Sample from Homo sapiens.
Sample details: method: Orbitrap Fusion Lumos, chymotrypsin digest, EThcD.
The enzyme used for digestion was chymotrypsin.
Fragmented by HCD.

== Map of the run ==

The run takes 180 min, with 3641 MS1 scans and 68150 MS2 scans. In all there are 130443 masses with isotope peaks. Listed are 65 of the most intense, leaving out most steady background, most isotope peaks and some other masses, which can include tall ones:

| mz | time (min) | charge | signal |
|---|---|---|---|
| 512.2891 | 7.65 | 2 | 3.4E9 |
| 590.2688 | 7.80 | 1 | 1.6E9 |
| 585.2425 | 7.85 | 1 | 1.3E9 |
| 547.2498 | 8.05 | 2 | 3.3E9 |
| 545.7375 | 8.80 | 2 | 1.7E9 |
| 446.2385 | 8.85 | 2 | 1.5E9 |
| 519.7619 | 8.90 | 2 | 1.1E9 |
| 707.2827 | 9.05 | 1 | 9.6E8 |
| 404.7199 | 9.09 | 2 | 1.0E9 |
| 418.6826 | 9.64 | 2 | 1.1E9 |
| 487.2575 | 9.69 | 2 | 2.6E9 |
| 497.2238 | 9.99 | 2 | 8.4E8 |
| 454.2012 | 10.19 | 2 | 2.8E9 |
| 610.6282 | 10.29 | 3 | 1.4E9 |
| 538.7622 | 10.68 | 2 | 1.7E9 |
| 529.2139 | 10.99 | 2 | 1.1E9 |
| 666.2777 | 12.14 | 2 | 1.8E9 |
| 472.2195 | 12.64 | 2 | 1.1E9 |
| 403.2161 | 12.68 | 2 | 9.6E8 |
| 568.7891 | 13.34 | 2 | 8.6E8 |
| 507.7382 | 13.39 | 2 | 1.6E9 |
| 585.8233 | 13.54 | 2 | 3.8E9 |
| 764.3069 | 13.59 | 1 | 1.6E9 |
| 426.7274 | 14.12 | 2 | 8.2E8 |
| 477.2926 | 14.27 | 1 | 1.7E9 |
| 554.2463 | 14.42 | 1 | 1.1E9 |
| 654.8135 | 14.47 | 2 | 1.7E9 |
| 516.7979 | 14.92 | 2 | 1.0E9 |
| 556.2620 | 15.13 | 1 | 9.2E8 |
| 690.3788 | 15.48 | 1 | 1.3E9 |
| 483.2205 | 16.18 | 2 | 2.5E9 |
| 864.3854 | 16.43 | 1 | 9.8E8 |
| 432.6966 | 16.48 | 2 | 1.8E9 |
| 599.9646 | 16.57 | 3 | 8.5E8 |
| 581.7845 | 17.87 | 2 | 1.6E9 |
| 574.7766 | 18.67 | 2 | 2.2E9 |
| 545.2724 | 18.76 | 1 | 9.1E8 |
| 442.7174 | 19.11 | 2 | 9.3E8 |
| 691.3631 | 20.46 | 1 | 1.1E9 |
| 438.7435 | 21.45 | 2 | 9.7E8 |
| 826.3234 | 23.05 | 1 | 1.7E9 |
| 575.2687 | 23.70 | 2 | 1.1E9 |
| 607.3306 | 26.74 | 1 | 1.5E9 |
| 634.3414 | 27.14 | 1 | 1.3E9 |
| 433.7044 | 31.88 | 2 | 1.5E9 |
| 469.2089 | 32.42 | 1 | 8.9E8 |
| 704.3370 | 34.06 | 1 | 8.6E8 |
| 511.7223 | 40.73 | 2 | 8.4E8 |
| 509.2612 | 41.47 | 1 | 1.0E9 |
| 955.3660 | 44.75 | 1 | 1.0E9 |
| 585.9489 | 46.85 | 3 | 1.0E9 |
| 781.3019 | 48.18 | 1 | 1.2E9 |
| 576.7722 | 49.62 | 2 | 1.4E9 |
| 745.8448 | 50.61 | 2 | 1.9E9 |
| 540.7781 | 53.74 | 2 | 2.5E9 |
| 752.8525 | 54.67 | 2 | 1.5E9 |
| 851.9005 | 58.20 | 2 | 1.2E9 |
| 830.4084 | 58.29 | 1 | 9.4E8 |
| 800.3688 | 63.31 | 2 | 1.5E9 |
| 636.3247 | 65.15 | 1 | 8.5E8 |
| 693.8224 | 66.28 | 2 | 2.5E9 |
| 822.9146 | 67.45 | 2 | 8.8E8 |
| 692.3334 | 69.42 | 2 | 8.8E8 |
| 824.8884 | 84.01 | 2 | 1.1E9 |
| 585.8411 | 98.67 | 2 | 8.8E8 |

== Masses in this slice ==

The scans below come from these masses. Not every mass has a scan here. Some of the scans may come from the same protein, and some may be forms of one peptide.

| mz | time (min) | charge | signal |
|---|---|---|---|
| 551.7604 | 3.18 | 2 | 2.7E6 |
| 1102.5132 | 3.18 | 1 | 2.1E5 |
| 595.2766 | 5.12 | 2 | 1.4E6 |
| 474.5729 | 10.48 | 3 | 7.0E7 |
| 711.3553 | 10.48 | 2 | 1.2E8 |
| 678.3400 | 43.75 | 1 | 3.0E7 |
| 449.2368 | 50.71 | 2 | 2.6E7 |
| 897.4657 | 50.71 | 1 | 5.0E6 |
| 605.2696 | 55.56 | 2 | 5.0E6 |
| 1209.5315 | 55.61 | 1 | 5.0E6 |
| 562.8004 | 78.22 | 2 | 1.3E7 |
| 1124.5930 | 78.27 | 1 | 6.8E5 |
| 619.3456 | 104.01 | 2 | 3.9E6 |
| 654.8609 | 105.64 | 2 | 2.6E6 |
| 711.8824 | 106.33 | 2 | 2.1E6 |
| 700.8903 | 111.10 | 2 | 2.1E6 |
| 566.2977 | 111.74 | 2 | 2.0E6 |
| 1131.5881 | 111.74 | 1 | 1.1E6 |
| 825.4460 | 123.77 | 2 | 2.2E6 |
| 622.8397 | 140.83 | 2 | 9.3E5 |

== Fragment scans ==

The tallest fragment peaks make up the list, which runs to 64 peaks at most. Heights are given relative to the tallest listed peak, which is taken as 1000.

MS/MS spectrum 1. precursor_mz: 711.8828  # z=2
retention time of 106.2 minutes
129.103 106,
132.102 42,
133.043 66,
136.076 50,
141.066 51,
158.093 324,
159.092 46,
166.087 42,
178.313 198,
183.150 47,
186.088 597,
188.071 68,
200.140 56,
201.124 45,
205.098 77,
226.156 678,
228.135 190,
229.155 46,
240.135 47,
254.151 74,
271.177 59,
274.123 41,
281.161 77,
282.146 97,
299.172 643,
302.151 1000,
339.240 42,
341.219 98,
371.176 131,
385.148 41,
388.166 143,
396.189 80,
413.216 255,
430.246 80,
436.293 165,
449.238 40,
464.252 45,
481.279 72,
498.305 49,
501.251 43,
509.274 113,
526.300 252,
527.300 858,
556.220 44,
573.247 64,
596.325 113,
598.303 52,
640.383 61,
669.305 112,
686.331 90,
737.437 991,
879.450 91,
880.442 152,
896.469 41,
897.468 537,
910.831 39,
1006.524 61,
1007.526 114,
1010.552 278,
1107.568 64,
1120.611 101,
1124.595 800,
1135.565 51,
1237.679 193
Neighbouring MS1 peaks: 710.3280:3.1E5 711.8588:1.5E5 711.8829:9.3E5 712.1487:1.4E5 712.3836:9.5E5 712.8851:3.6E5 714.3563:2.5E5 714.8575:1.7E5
Fragment matches: 205.098 (y(1)) | 302.151 (y(2)) | 430.246 (y(3)) | 527.300 (y(4)) | 640.383 (y(5)) | 737.437 (y(6)) | 897.468 (y(7)) | 449.238 (y(7)^2+) | 1010.552 (y(8)) | 1124.595 (y(9)) | 1237.679 (y(10)) | 186.088 (b(2)) | 299.172 (b(3)) | 413.216 (b(4)) | 526.300 (b(5)) | 686.331 (b(6)) | 896.469 (b(8)) | 880.442 (y(7)-NH3) | 1107.568 (y(9)-NH3) | 281.161 (b(3)-H2O) | 282.146 (b(3)-NH3) | 396.189 (b(4)-NH3) | 509.274 (b(5)-NH3) | 669.305 (b(6)-NH3) | 879.450 (b(8)-NH3) | 158.093 (a(2)) | 271.177 (a(3)) | 498.305 (a(5)) | 200.140 (int(IN-CO)) | 226.156 (int(PK)) | 228.135 (int(IN)) | 274.123 (int(LC[+57.0215])) | 339.240 (int(LPK)) | 341.219 (int(INL)) | 371.176 (int(LC[+57.0215]P)) | 388.166 (int(NLC[+57.0215])) | 436.293 (int(PLPK)) | 501.251 (int(INLC[+57.0215])) | 133.043 (imm. C(cam)) | 159.092 (imm. W)
Putative peptide: NAINLC[+57.0215]PLPKPW (secure)

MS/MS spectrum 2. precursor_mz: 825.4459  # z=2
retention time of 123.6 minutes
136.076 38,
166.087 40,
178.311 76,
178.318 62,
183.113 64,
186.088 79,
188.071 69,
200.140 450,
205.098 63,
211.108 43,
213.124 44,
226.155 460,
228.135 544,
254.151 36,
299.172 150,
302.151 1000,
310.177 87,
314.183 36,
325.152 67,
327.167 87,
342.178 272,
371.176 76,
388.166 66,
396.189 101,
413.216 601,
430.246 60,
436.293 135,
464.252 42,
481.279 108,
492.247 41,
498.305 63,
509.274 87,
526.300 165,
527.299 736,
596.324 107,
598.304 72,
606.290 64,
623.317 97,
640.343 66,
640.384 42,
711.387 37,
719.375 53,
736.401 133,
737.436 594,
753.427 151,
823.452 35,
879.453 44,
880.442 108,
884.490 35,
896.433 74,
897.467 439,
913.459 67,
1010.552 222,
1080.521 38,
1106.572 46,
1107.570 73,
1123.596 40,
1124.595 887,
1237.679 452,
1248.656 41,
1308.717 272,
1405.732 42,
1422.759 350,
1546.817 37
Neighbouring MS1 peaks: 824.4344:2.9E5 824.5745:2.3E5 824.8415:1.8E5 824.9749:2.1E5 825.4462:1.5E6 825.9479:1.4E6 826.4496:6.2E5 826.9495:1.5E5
Against scan 1, the neutral mass is about 227.13 Da heavier. The peaks in common include scan 1's y(3), y(4), y(5), y(6), y(7), y(8), y(9) and y(10). Shifted by that mass: scan 1's b(2) to 413.216 (b(4) here), b(3) to 526.300 (b(5) here), b(4) to 640.343 (b(6) here), b(5) to 753.427 (b(7) here), b(6) to 913.459 (b(8) here).
Fragment matches: 205.098 (y(1)) | 302.151 (y(2)) | 430.246 (y(3)) | 527.299 (y(4)) | 640.384 (y(5)) | 737.436 (y(6)) | 897.467 (y(7)) | 1010.552 (y(8)) | 1124.595 (y(9)) | 1237.679 (y(10)) | 1308.717 (y(11)) | 1422.759 (y(12)) | 228.135 (b(2)) | 342.178 (b(3)) | 413.216 (b(4)) | 526.300 (b(5)) | 640.343 (b(6)) | 753.427 (b(7)) | 913.459 (b(8)) | 1123.596 (b(10)) | 880.442 (y(7)-NH3) | 1107.570 (y(9)-NH3) | 1405.732 (y(12)-NH3) | 211.108 (b(2)-NH3) | 325.152 (b(3)-NH3) | 396.189 (b(4)-NH3) | 509.274 (b(5)-NH3) | 623.317 (b(6)-NH3) | 736.401 (b(7)-NH3) | 896.433 (b(8)-NH3) | 1106.572 (b(10)-NH3) | 200.140 (a(2)) | 314.183 (a(3)) | 498.305 (a(5)) | 186.088 (int(NA)) | 226.155 (int(PK)) | 299.172 (int(LNA)) | 371.176 (int(LC[+57.0215]P)) | 388.166 (int(NLC[+57.0215])) | 436.293 (int(PLPK))
Putative peptide: NLNAINLC[+57.0215]PLPKPW (secure)

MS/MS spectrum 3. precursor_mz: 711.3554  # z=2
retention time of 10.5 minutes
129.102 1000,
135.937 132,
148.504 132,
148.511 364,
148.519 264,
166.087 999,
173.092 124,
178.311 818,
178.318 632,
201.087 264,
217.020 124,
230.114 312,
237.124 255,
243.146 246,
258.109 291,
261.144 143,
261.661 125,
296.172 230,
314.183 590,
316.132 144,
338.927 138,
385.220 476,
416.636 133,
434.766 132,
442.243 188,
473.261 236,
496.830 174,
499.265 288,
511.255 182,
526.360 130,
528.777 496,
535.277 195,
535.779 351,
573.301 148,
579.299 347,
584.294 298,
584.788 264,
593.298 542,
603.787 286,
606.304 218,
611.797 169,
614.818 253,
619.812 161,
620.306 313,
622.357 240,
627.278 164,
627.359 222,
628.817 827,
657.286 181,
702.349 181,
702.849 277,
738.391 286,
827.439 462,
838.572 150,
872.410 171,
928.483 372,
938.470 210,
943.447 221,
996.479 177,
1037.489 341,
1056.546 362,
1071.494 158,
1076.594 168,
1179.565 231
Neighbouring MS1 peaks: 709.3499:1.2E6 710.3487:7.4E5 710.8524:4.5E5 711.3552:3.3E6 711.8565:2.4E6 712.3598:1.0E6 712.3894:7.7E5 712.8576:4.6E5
Fragment matches: 166.087 (y(1)) | 237.124 (y(2)) | 1037.489 (y(9)) | 1179.565 (y(11)) | 243.146 (b(3)) | 314.183 (b(4)) | 385.220 (b(5)) | 499.265 (b(6)) | 627.359 (b(7)) | 827.439 (b(9)) | 928.483 (b(10)) | 1056.546 (b(11)) | 528.777 (b(11)^2+) | 593.298 (b(12)^2+) | 628.817 (b(13)^2+) | 296.172 (b(4)-H2O) | 738.391 (b(8)-H2O) | 584.294 (b(12)-H2O^2+) | 584.788 (b(12)-NH3^2+) | 619.812 (b(13)-H2O^2+) | 620.306 (b(13)-NH3^2+) | 702.349 (prec-H2O^2+) | 702.849 (prec-NH3^2+) | 173.092 (int(AT)) | 201.087 (int(EA)) | 230.114 (int(TQ)) | 258.109 (int(QE))
Putative peptide: GGKAANKEATQEAF (secure)

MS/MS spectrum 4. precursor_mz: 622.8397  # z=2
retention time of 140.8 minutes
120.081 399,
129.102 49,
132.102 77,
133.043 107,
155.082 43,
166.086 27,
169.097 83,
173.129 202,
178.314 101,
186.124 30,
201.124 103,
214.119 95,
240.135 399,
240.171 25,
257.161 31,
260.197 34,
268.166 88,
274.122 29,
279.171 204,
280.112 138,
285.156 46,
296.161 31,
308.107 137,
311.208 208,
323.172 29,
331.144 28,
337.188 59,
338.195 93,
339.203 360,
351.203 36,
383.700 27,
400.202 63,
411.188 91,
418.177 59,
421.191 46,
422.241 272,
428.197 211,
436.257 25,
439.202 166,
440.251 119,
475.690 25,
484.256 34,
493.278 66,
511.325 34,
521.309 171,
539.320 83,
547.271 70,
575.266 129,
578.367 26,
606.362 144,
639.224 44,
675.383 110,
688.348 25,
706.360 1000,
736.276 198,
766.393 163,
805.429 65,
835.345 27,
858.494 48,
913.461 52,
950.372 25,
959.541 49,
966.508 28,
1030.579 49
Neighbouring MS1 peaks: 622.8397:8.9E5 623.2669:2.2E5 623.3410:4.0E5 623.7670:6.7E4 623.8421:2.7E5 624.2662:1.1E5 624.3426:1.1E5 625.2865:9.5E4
Fragment matches: 132.102 (y(1)) | 279.171 (y(2)) | 439.202 (y(3)) | 706.360 (y(6)) | 805.429 (y(7)) | 201.124 (b(2)) | 440.251 (b(5)) | 539.320 (b(6)) | 966.508 (b(10)) | 421.191 (y(3)-H2O) | 351.203 (b(4)-H2O) | 422.241 (b(5)-H2O) | 521.309 (b(6)-H2O) | 675.383 (b(8)-H2O) | 173.129 (a(2)) | 511.325 (a(6)) | 155.082 (int(PG)) | 169.097 (int(PA)) | 240.135 (int(PAA)) | 268.166 (int(VPA)) | 274.122 (int(IC[+57.0215])) | 280.112 (int(C[+57.0215]F-CO)) | 308.107 (int(C[+57.0215]F)) | 331.144 (int(GIC[+57.0215])) | 339.203 (int(VPAA)) | 428.197 (int(PGIC[+57.0215])) | 436.257 (int(PAAVP)) | 493.278 (int(PAAVPG)) | 575.266 (int(PGIC[+57.0215]F)) | 120.081 (imm. F) | 133.043 (imm. C(cam))
Putative peptide: TVPAAVPGIC[+57.0215]FL (secure)

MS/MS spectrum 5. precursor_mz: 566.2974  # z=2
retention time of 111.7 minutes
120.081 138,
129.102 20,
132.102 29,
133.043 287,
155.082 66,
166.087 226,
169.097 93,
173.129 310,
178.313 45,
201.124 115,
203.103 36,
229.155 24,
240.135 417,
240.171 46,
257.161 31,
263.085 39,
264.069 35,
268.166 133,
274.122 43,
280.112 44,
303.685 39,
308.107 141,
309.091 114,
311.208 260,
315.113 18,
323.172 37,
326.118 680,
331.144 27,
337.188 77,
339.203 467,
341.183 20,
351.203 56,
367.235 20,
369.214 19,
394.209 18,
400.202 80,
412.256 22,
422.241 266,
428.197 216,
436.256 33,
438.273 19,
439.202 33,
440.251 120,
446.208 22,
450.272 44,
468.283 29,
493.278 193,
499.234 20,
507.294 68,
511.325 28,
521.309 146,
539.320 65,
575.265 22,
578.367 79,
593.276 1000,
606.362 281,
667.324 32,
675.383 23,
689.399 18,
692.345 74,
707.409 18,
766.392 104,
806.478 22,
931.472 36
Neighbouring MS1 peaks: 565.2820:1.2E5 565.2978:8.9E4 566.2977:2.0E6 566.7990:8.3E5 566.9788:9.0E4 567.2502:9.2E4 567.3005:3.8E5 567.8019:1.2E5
Relative to scan 4, the neutral mass is about 113.08 Da lighter. Shared peaks include scan 4's b(2), b(5) and b(6). Shifted by that mass: scan 4's y(2) to 166.087 (y(1) here), y(3) to 326.118 (y(2) here), y(6) to 593.276 (y(5) here), y(7) to 692.345 (y(6) here).
Fragment matches: 166.087 (y(1)) | 326.118 (y(2)) | 439.202 (y(3)) | 593.276 (y(5)) | 692.345 (y(6)) | 931.472 (y(9)) | 201.124 (b(2)) | 369.214 (b(4)) | 440.251 (b(5)) | 539.320 (b(6)) | 806.478 (b(9)) | 308.107 (y(2)-H2O) | 351.203 (b(4)-H2O) | 422.241 (b(5)-H2O) | 521.309 (b(6)-H2O) | 675.383 (b(8)-H2O) | 173.129 (a(2)) | 412.256 (a(5)) | 511.325 (a(6)) | 155.082 (int(PG)) | 169.097 (int(PA)) | 240.135 (int(PAA)) | 268.166 (int(VPA)) | 274.122 (int(IC[+57.0215])) | 331.144 (int(GIC[+57.0215])) | 339.203 (int(VPAA)) | 367.235 (int(VPGI)) | 428.197 (int(PGIC[+57.0215])) | 436.256 (int(PAAVP)) | 493.278 (int(PAAVPG)) | 120.081 (imm. F) | 133.043 (imm. C(cam))
Putative peptide: TVPAAVPGIC[+57.0215]F (secure)

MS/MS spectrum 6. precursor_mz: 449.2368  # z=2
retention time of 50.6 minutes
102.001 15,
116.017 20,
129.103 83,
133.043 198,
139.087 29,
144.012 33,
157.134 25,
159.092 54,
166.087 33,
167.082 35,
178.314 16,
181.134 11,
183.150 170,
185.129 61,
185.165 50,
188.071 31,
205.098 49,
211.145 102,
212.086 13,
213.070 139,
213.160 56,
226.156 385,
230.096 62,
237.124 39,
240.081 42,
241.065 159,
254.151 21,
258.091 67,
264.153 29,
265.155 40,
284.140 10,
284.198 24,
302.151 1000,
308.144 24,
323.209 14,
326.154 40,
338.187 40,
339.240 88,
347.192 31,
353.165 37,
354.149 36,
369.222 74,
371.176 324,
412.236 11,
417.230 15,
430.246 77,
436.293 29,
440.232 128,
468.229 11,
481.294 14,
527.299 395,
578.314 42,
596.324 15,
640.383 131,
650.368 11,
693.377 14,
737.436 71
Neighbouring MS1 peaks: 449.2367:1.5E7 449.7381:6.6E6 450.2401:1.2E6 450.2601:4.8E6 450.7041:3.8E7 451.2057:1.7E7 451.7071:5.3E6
Relative to scan 1, the neutral mass is about 525.29 Da lighter. Recurring here: that scan's y(1), y(2), y(3), y(4), y(5) and y(6). Moved by the same mass: scan 1's b(8) to 371.176 (b(3) here).
Fragment matches: 205.098 (y(1)) | 302.151 (y(2)) | 430.246 (y(3)) | 527.299 (y(4)) | 264.153 (y(4)^2+) | 640.383 (y(5)) | 737.436 (y(6)) | 369.222 (y(6)^2+) | 258.091 (b(2)) | 371.176 (b(3)) | 468.229 (b(4)) | 596.324 (b(5)) | 693.377 (b(6)) | 347.192 (b(6)^2+) | 284.140 (y(2)-H2O) | 412.236 (y(3)-H2O) | 240.081 (b(2)-H2O) | 353.165 (b(3)-H2O) | 578.314 (b(5)-H2O) | 338.187 (b(6)-H2O^2+) | 133.043 (a(1)) | 230.096 (a(2)) | 440.232 (prec-H2O^2+) | 183.150 (int(PL-CO)) | 211.145 (int(PL)) | 226.156 (int(PK)) | 323.209 (int(PKP)) | 339.240 (int(LPK)) | 436.293 (int(PLPK)) | 159.092 (imm. W)
Putative peptide: C[+57.0215]PLPKPW (secure)

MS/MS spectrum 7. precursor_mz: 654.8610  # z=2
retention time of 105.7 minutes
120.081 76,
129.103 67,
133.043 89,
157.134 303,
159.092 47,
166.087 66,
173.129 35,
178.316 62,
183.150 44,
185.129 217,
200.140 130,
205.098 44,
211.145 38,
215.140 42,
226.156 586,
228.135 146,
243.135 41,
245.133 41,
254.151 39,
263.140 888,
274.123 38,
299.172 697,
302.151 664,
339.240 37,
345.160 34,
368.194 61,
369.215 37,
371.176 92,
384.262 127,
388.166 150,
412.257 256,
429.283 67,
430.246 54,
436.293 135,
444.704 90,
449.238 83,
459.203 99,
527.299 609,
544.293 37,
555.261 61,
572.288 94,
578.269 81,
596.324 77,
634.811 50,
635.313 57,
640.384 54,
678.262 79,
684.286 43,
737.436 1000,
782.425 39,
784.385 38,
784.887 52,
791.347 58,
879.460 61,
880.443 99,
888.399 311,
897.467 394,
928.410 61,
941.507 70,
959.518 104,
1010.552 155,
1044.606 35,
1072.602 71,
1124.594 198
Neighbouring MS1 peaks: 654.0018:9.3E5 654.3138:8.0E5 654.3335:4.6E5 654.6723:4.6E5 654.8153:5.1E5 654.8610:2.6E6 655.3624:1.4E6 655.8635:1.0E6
Relative to scan 1, the neutral mass is about 114.04 Da lighter. Recurring here: scan 1's y(3), y(4), y(5), y(6), y(7), y(7)^2+, y(8) and y(9). Moved by the same mass: that scan's b(3) to 185.129 (b(2) here), b(4) to 299.172 (b(3) here), b(5) to 412.257 (b(4) here), b(6) to 572.288 (b(5) here), b(8) to 782.425 (b(7) here).
Fragment matches: 205.098 (y(1)) | 302.151 (y(2)) | 430.246 (y(3)) | 527.299 (y(4)) | 640.384 (y(5)) | 737.436 (y(6)) | 897.467 (y(7)) | 449.238 (y(7)^2+) | 1010.552 (y(8)) | 1124.594 (y(9)) | 185.129 (b(2)) | 299.172 (b(3)) | 412.257 (b(4)) | 572.288 (b(5)) | 782.425 (b(7)) | 880.443 (y(7)-NH3) | 555.261 (b(5)-NH3) | 157.134 (a(2)) | 384.262 (a(4)) | 544.293 (a(5)) | 183.150 (int(PL-CO)) | 200.140 (int(IN-CO)) | 211.145 (int(PL)) | 226.156 (int(PK)) | 228.135 (int(IN)) | 274.123 (int(LC[+57.0215])) | 339.240 (int(LPK)) | 371.176 (int(LC[+57.0215]P)) | 388.166 (int(NLC[+57.0215])) | 436.293 (int(PLPK)) | 133.043 (imm. C(cam)) | 159.092 (imm. W)
Putative peptide: AINLC[+57.0215]PLPKPW (secure)

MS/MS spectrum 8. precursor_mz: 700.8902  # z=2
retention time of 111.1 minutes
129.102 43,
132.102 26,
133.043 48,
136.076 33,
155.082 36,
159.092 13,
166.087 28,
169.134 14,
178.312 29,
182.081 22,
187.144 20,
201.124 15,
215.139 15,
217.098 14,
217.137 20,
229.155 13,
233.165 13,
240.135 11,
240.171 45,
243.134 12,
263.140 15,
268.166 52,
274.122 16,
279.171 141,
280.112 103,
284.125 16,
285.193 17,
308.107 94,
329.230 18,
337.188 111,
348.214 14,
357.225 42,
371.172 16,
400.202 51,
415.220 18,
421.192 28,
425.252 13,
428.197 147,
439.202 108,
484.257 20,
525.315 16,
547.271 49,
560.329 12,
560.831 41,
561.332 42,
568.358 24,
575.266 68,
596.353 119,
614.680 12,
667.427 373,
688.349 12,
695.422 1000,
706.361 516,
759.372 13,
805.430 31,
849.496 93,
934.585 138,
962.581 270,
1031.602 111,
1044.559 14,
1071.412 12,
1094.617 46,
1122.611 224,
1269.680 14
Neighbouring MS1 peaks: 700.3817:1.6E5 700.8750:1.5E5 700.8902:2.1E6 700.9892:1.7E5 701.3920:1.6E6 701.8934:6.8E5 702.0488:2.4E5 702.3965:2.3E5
Compared with scan 4, the neutral mass is about 156.10 Da heavier. Shared peaks include that scan's y(1), y(2), y(3), y(6) and y(7). Shifted by that mass: that scan's b(2) to 357.225 (b(3) here), b(5) to 596.353 (b(6) here), b(6) to 695.422 (b(7) here), b(10) to 1122.611 (b(11) here).
Fragment matches: 132.102 (y(1)) | 279.171 (y(2)) | 439.202 (y(3)) | 706.361 (y(6)) | 805.430 (y(7)) | 1044.559 (y(10)) | 357.225 (b(3)) | 525.315 (b(5)) | 596.353 (b(6)) | 695.422 (b(7)) | 348.214 (b(7)^2+) | 849.496 (b(9)) | 425.252 (b(9)^2+) | 962.581 (b(10)) | 1122.611 (b(11)) | 1269.680 (b(12)) | 421.192 (y(3)-H2O) | 329.230 (a(3)) | 568.358 (a(6)) | 667.427 (a(7)) | 934.585 (a(10)) | 1094.617 (a(11)) | 155.082 (int(PG)) | 201.124 (int(TV)) | 240.135 (int(PAA)) | 268.166 (int(VPA)) | 274.122 (int(IC[+57.0215])) | 280.112 (int(C[+57.0215]F-CO)) | 308.107 (int(C[+57.0215]F)) | 428.197 (int(PGIC[+57.0215])) | 575.266 (int(PGIC[+57.0215]F)) | 133.043 (imm. C(cam))
Putative peptide: RTVPAAVPGIC[+57.0215]FL (secure)

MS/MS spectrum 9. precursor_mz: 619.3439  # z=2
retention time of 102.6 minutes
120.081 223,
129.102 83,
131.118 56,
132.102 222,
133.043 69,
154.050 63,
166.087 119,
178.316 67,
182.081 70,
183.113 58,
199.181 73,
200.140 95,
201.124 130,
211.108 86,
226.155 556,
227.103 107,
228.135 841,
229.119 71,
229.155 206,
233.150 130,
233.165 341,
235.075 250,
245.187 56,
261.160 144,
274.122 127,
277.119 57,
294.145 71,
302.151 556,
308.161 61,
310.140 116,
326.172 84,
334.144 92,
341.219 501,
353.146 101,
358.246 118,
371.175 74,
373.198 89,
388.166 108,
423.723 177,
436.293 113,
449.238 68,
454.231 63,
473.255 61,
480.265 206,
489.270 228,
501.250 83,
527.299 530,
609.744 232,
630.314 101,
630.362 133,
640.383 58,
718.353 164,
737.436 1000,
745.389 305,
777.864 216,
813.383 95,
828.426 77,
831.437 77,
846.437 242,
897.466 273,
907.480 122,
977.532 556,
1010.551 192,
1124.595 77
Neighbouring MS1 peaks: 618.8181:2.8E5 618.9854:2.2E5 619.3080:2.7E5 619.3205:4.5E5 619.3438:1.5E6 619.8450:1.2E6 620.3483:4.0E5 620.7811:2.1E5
Compared with scan 7, this peptide measures about 71.03 Da lighter. Shared peaks include scan 7's y(2), y(4), y(5), y(6), y(7), y(7)^2+, y(8) and y(9). Shifted by that mass: that scan's b(3) to 228.135 (b(2) here), b(4) to 341.219 (b(3) here), b(5) to 501.250 (b(4) here).
Fragment matches: 302.151 (y(2)) | 527.299 (y(4)) | 640.383 (y(5)) | 737.436 (y(6)) | 897.466 (y(7)) | 449.238 (y(7)^2+) | 1010.551 (y(8)) | 1124.595 (y(9)) | 228.135 (b(2)) | 341.219 (b(3)) | 501.250 (b(4)) | 211.108 (b(2)-NH3) | 200.140 (a(2)) | 473.255 (a(4)) | 371.175 (int(LC[+57.0215]P)) | 388.166 (int(NLC[+57.0215])) | 436.293 (int(PLPK)) | 133.043 (imm. C(cam))
Putative peptide: INLC[+57.0215]PLPKPW (secure)

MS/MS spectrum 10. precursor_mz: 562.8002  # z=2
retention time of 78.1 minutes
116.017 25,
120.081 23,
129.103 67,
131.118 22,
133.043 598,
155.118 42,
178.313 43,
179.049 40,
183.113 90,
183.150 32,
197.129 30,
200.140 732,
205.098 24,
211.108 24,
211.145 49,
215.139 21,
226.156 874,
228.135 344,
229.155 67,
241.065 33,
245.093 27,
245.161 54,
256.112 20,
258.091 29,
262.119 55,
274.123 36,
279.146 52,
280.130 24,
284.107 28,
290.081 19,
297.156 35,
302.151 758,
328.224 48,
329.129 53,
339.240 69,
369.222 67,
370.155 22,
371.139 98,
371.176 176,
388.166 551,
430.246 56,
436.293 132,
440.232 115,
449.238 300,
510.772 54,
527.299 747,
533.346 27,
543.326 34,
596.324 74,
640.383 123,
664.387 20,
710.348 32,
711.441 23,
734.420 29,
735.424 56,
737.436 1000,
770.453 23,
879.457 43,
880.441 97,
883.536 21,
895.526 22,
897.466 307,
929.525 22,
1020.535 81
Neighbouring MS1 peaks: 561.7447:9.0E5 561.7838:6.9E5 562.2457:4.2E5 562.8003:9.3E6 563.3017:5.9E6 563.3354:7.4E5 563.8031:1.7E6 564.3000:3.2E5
Relative to scan 9, this peptide measures about 113.09 Da lighter. Recurring here: that scan's y(2), y(4), y(5), y(6), y(7) and y(7)^2+. Shifted by that mass: that scan's b(3) to 228.135 (b(2) here), b(4) to 388.166 (b(3) here).
Fragment matches: 205.098 (y(1)) | 302.151 (y(2)) | 430.246 (y(3)) | 527.299 (y(4)) | 640.383 (y(5)) | 737.436 (y(6)) | 369.222 (y(6)^2+) | 897.466 (y(7)) | 449.238 (y(7)^2+) | 228.135 (b(2)) | 388.166 (b(3)) | 880.441 (y(7)-NH3) | 211.108 (b(2)-NH3) | 370.155 (b(3)-H2O) | 371.139 (b(3)-NH3) | 200.140 (a(2)) | 183.150 (int(PL-CO)) | 211.145 (int(PL)) | 226.156 (int(PK)) | 258.091 (int(C[+57.0215]P)) | 274.123 (int(LC[+57.0215])) | 339.240 (int(LPK)) | 371.176 (int(LC[+57.0215]P)) | 436.293 (int(PLPK)) | 533.346 (int(PLPKP)) | 133.043 (imm. C(cam))
Putative peptide: NLC[+57.0215]PLPKPW (secure)

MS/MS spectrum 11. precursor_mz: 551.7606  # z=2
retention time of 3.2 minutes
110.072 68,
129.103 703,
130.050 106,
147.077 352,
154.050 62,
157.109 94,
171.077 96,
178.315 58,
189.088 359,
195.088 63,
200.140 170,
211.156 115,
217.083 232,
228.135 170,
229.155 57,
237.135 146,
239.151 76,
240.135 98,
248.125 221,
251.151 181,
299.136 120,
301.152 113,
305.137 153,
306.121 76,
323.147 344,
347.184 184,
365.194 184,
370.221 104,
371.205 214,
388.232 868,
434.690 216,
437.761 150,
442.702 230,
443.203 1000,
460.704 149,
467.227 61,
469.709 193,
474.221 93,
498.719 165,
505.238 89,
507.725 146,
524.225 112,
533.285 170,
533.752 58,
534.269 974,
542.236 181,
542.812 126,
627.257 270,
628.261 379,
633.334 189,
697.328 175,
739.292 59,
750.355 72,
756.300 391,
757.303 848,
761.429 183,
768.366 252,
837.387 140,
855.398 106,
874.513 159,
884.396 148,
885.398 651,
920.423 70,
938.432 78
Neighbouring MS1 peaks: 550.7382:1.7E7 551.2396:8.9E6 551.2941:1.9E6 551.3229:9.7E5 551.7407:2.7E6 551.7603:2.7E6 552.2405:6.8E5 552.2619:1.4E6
Fragment matches: 147.077 (y(1)) | 248.125 (y(2)) | 237.135 (b(2)) | 697.328 (b(8)) | 768.366 (b(9)) | 855.398 (b(10)) | 130.050 (y(1)-NH3) | 750.355 (b(9)-H2O) | 837.387 (b(10)-H2O) | 938.432 (b(11)-H2O) | 110.072 (imm. H)
Putative peptide: VHTGSSGAASTQ (probable)

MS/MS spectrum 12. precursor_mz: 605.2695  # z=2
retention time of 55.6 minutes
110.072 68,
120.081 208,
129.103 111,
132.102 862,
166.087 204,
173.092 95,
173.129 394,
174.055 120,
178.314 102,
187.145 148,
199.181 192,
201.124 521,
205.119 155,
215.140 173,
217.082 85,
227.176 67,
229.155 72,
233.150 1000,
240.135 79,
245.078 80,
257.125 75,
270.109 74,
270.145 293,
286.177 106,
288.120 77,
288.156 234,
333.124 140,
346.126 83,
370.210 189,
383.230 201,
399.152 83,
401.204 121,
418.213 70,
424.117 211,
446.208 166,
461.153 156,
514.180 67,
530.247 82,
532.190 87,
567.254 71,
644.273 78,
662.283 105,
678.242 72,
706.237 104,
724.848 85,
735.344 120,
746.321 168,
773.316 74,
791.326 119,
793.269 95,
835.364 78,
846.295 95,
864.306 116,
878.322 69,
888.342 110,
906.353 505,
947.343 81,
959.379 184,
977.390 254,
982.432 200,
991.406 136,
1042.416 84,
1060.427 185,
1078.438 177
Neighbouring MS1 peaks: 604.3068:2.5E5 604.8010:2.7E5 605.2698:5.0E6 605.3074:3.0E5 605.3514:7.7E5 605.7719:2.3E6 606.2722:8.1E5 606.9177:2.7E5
Fragment matches: 132.102 (y(1)) | 233.150 (y(2)) | 201.124 (b(2)) | 446.208 (b(5)) | 662.283 (b(7)) | 791.326 (b(8)) | 906.353 (b(9)) | 977.390 (b(10)) | 1078.438 (b(11)) | 215.140 (y(2)-H2O) | 286.177 (y(3)-H2O) | 401.204 (y(4)-H2O) | 530.247 (y(5)-H2O) | 746.321 (y(7)-H2O) | 991.406 (y(10)-H2O) | 240.135 (b(3)-H2O) | 644.273 (b(7)-H2O) | 773.316 (b(8)-H2O) | 888.342 (b(9)-H2O) | 959.379 (b(10)-H2O) | 1060.427 (b(11)-H2O) | 173.129 (a(2)) | 418.213 (a(5)) | 173.092 (int(AT)) | 217.082 (int(SE)) | 245.078 (int(ED)) | 270.109 (int(DAT-H2O)) | 288.120 (int(DAT)) | 333.124 (int(SGGM)) | 346.126 (int(SEE)) | 461.153 (int(SEED))
Putative peptide: LSGGMSEEDATL (secure)

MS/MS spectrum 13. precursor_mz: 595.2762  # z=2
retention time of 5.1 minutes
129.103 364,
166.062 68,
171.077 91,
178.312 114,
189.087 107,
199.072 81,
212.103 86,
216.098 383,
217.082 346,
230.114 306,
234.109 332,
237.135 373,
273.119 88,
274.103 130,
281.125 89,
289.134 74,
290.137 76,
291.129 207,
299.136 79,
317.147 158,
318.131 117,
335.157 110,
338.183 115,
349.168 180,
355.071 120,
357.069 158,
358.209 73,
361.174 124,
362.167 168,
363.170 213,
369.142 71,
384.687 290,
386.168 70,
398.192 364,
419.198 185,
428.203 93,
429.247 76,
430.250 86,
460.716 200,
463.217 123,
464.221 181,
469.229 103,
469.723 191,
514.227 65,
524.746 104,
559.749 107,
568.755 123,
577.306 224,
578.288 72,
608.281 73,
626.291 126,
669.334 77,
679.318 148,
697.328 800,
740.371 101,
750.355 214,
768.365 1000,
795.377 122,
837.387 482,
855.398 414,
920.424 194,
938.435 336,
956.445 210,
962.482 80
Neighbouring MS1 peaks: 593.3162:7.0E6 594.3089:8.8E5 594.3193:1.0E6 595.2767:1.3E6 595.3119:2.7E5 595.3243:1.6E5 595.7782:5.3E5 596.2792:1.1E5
Compared with scan 11, the neutral mass is about 87.03 Da heavier. Shared peaks include scan 11's b(2), b(8), b(9) and b(10). Moved by the same mass: scan 11's y(1) to 234.109 (y(2) here), y(2) to 335.157 (y(3) here).
Fragment matches: 234.109 (y(2)) | 335.157 (y(3)) | 237.135 (b(2)) | 338.183 (b(3)) | 626.291 (b(7)) | 697.328 (b(8)) | 349.168 (b(8)^2+) | 768.365 (b(9)) | 384.687 (b(9)^2+) | 855.398 (b(10)) | 428.203 (b(10)^2+) | 956.445 (b(11)) | 216.098 (y(2)-H2O) | 217.082 (y(2)-NH3) | 317.147 (y(3)-H2O) | 318.131 (y(3)-NH3) | 608.281 (b(7)-H2O) | 679.318 (b(8)-H2O) | 750.355 (b(9)-H2O) | 837.387 (b(10)-H2O) | 419.198 (b(10)-H2O^2+) | 938.435 (b(11)-H2O) | 469.723 (b(11)-H2O^2+) | 669.334 (a(8)) | 740.371 (a(9)) | 171.077 (int(ST-H2O)) | 189.087 (int(ST)) | 212.103 (int(TQ-H2O)) | 230.114 (int(TQ))
Putative peptide: VHTGSSGAASTQS (secure)

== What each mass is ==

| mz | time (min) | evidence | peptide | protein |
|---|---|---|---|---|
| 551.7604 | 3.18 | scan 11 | VHTGSSGAASTQ | ALDOB |
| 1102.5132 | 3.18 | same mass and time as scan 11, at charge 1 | VHTGSSGAASTQ | ALDOB |
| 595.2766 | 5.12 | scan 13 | VHTGSSGAASTQS | ALDOB |
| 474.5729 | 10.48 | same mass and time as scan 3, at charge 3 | GGKAANKEATQEAF | ALDOB |
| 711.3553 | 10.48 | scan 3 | GGKAANKEATQEAF | ALDOB |
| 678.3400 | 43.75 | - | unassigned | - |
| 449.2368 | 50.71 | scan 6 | C[+57.0215]PLPKPW | ALDOB |
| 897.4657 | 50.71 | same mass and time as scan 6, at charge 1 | C[+57.0215]PLPKPW | ALDOB |
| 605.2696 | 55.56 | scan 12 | LSGGMSEEDATL | ALDOB |
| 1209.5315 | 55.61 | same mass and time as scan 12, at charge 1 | LSGGMSEEDATL | ALDOB |
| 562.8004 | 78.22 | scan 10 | NLC[+57.0215]PLPKPW | ALDOB |
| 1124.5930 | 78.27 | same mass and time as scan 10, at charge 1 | NLC[+57.0215]PLPKPW | ALDOB |
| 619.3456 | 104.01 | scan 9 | INLC[+57.0215]PLPKPW | ALDOB |
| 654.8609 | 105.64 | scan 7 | AINLC[+57.0215]PLPKPW | ALDOB |
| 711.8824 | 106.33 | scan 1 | NAINLC[+57.0215]PLPKPW | ALDOB |
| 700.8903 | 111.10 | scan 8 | RTVPAAVPGIC[+57.0215]FL | ALDOB |
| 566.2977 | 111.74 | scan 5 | TVPAAVPGIC[+57.0215]F | ALDOB |
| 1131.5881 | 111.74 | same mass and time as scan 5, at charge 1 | TVPAAVPGIC[+57.0215]F | ALDOB |
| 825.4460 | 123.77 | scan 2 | NLNAINLC[+57.0215]PLPKPW | ALDOB |
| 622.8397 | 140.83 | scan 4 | TVPAAVPGIC[+57.0215]FL | ALDOB |

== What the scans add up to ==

- Scans 1, 2, 3, 4, 5, 6, 7, 8, 9, 10, 11, 12 and 13: 13 peptides of Fructose-bisphosphate aldolase B (ALDOB, P05062). These scans cover residues 259-296, 315-328 and 344-356 of its 364 residues.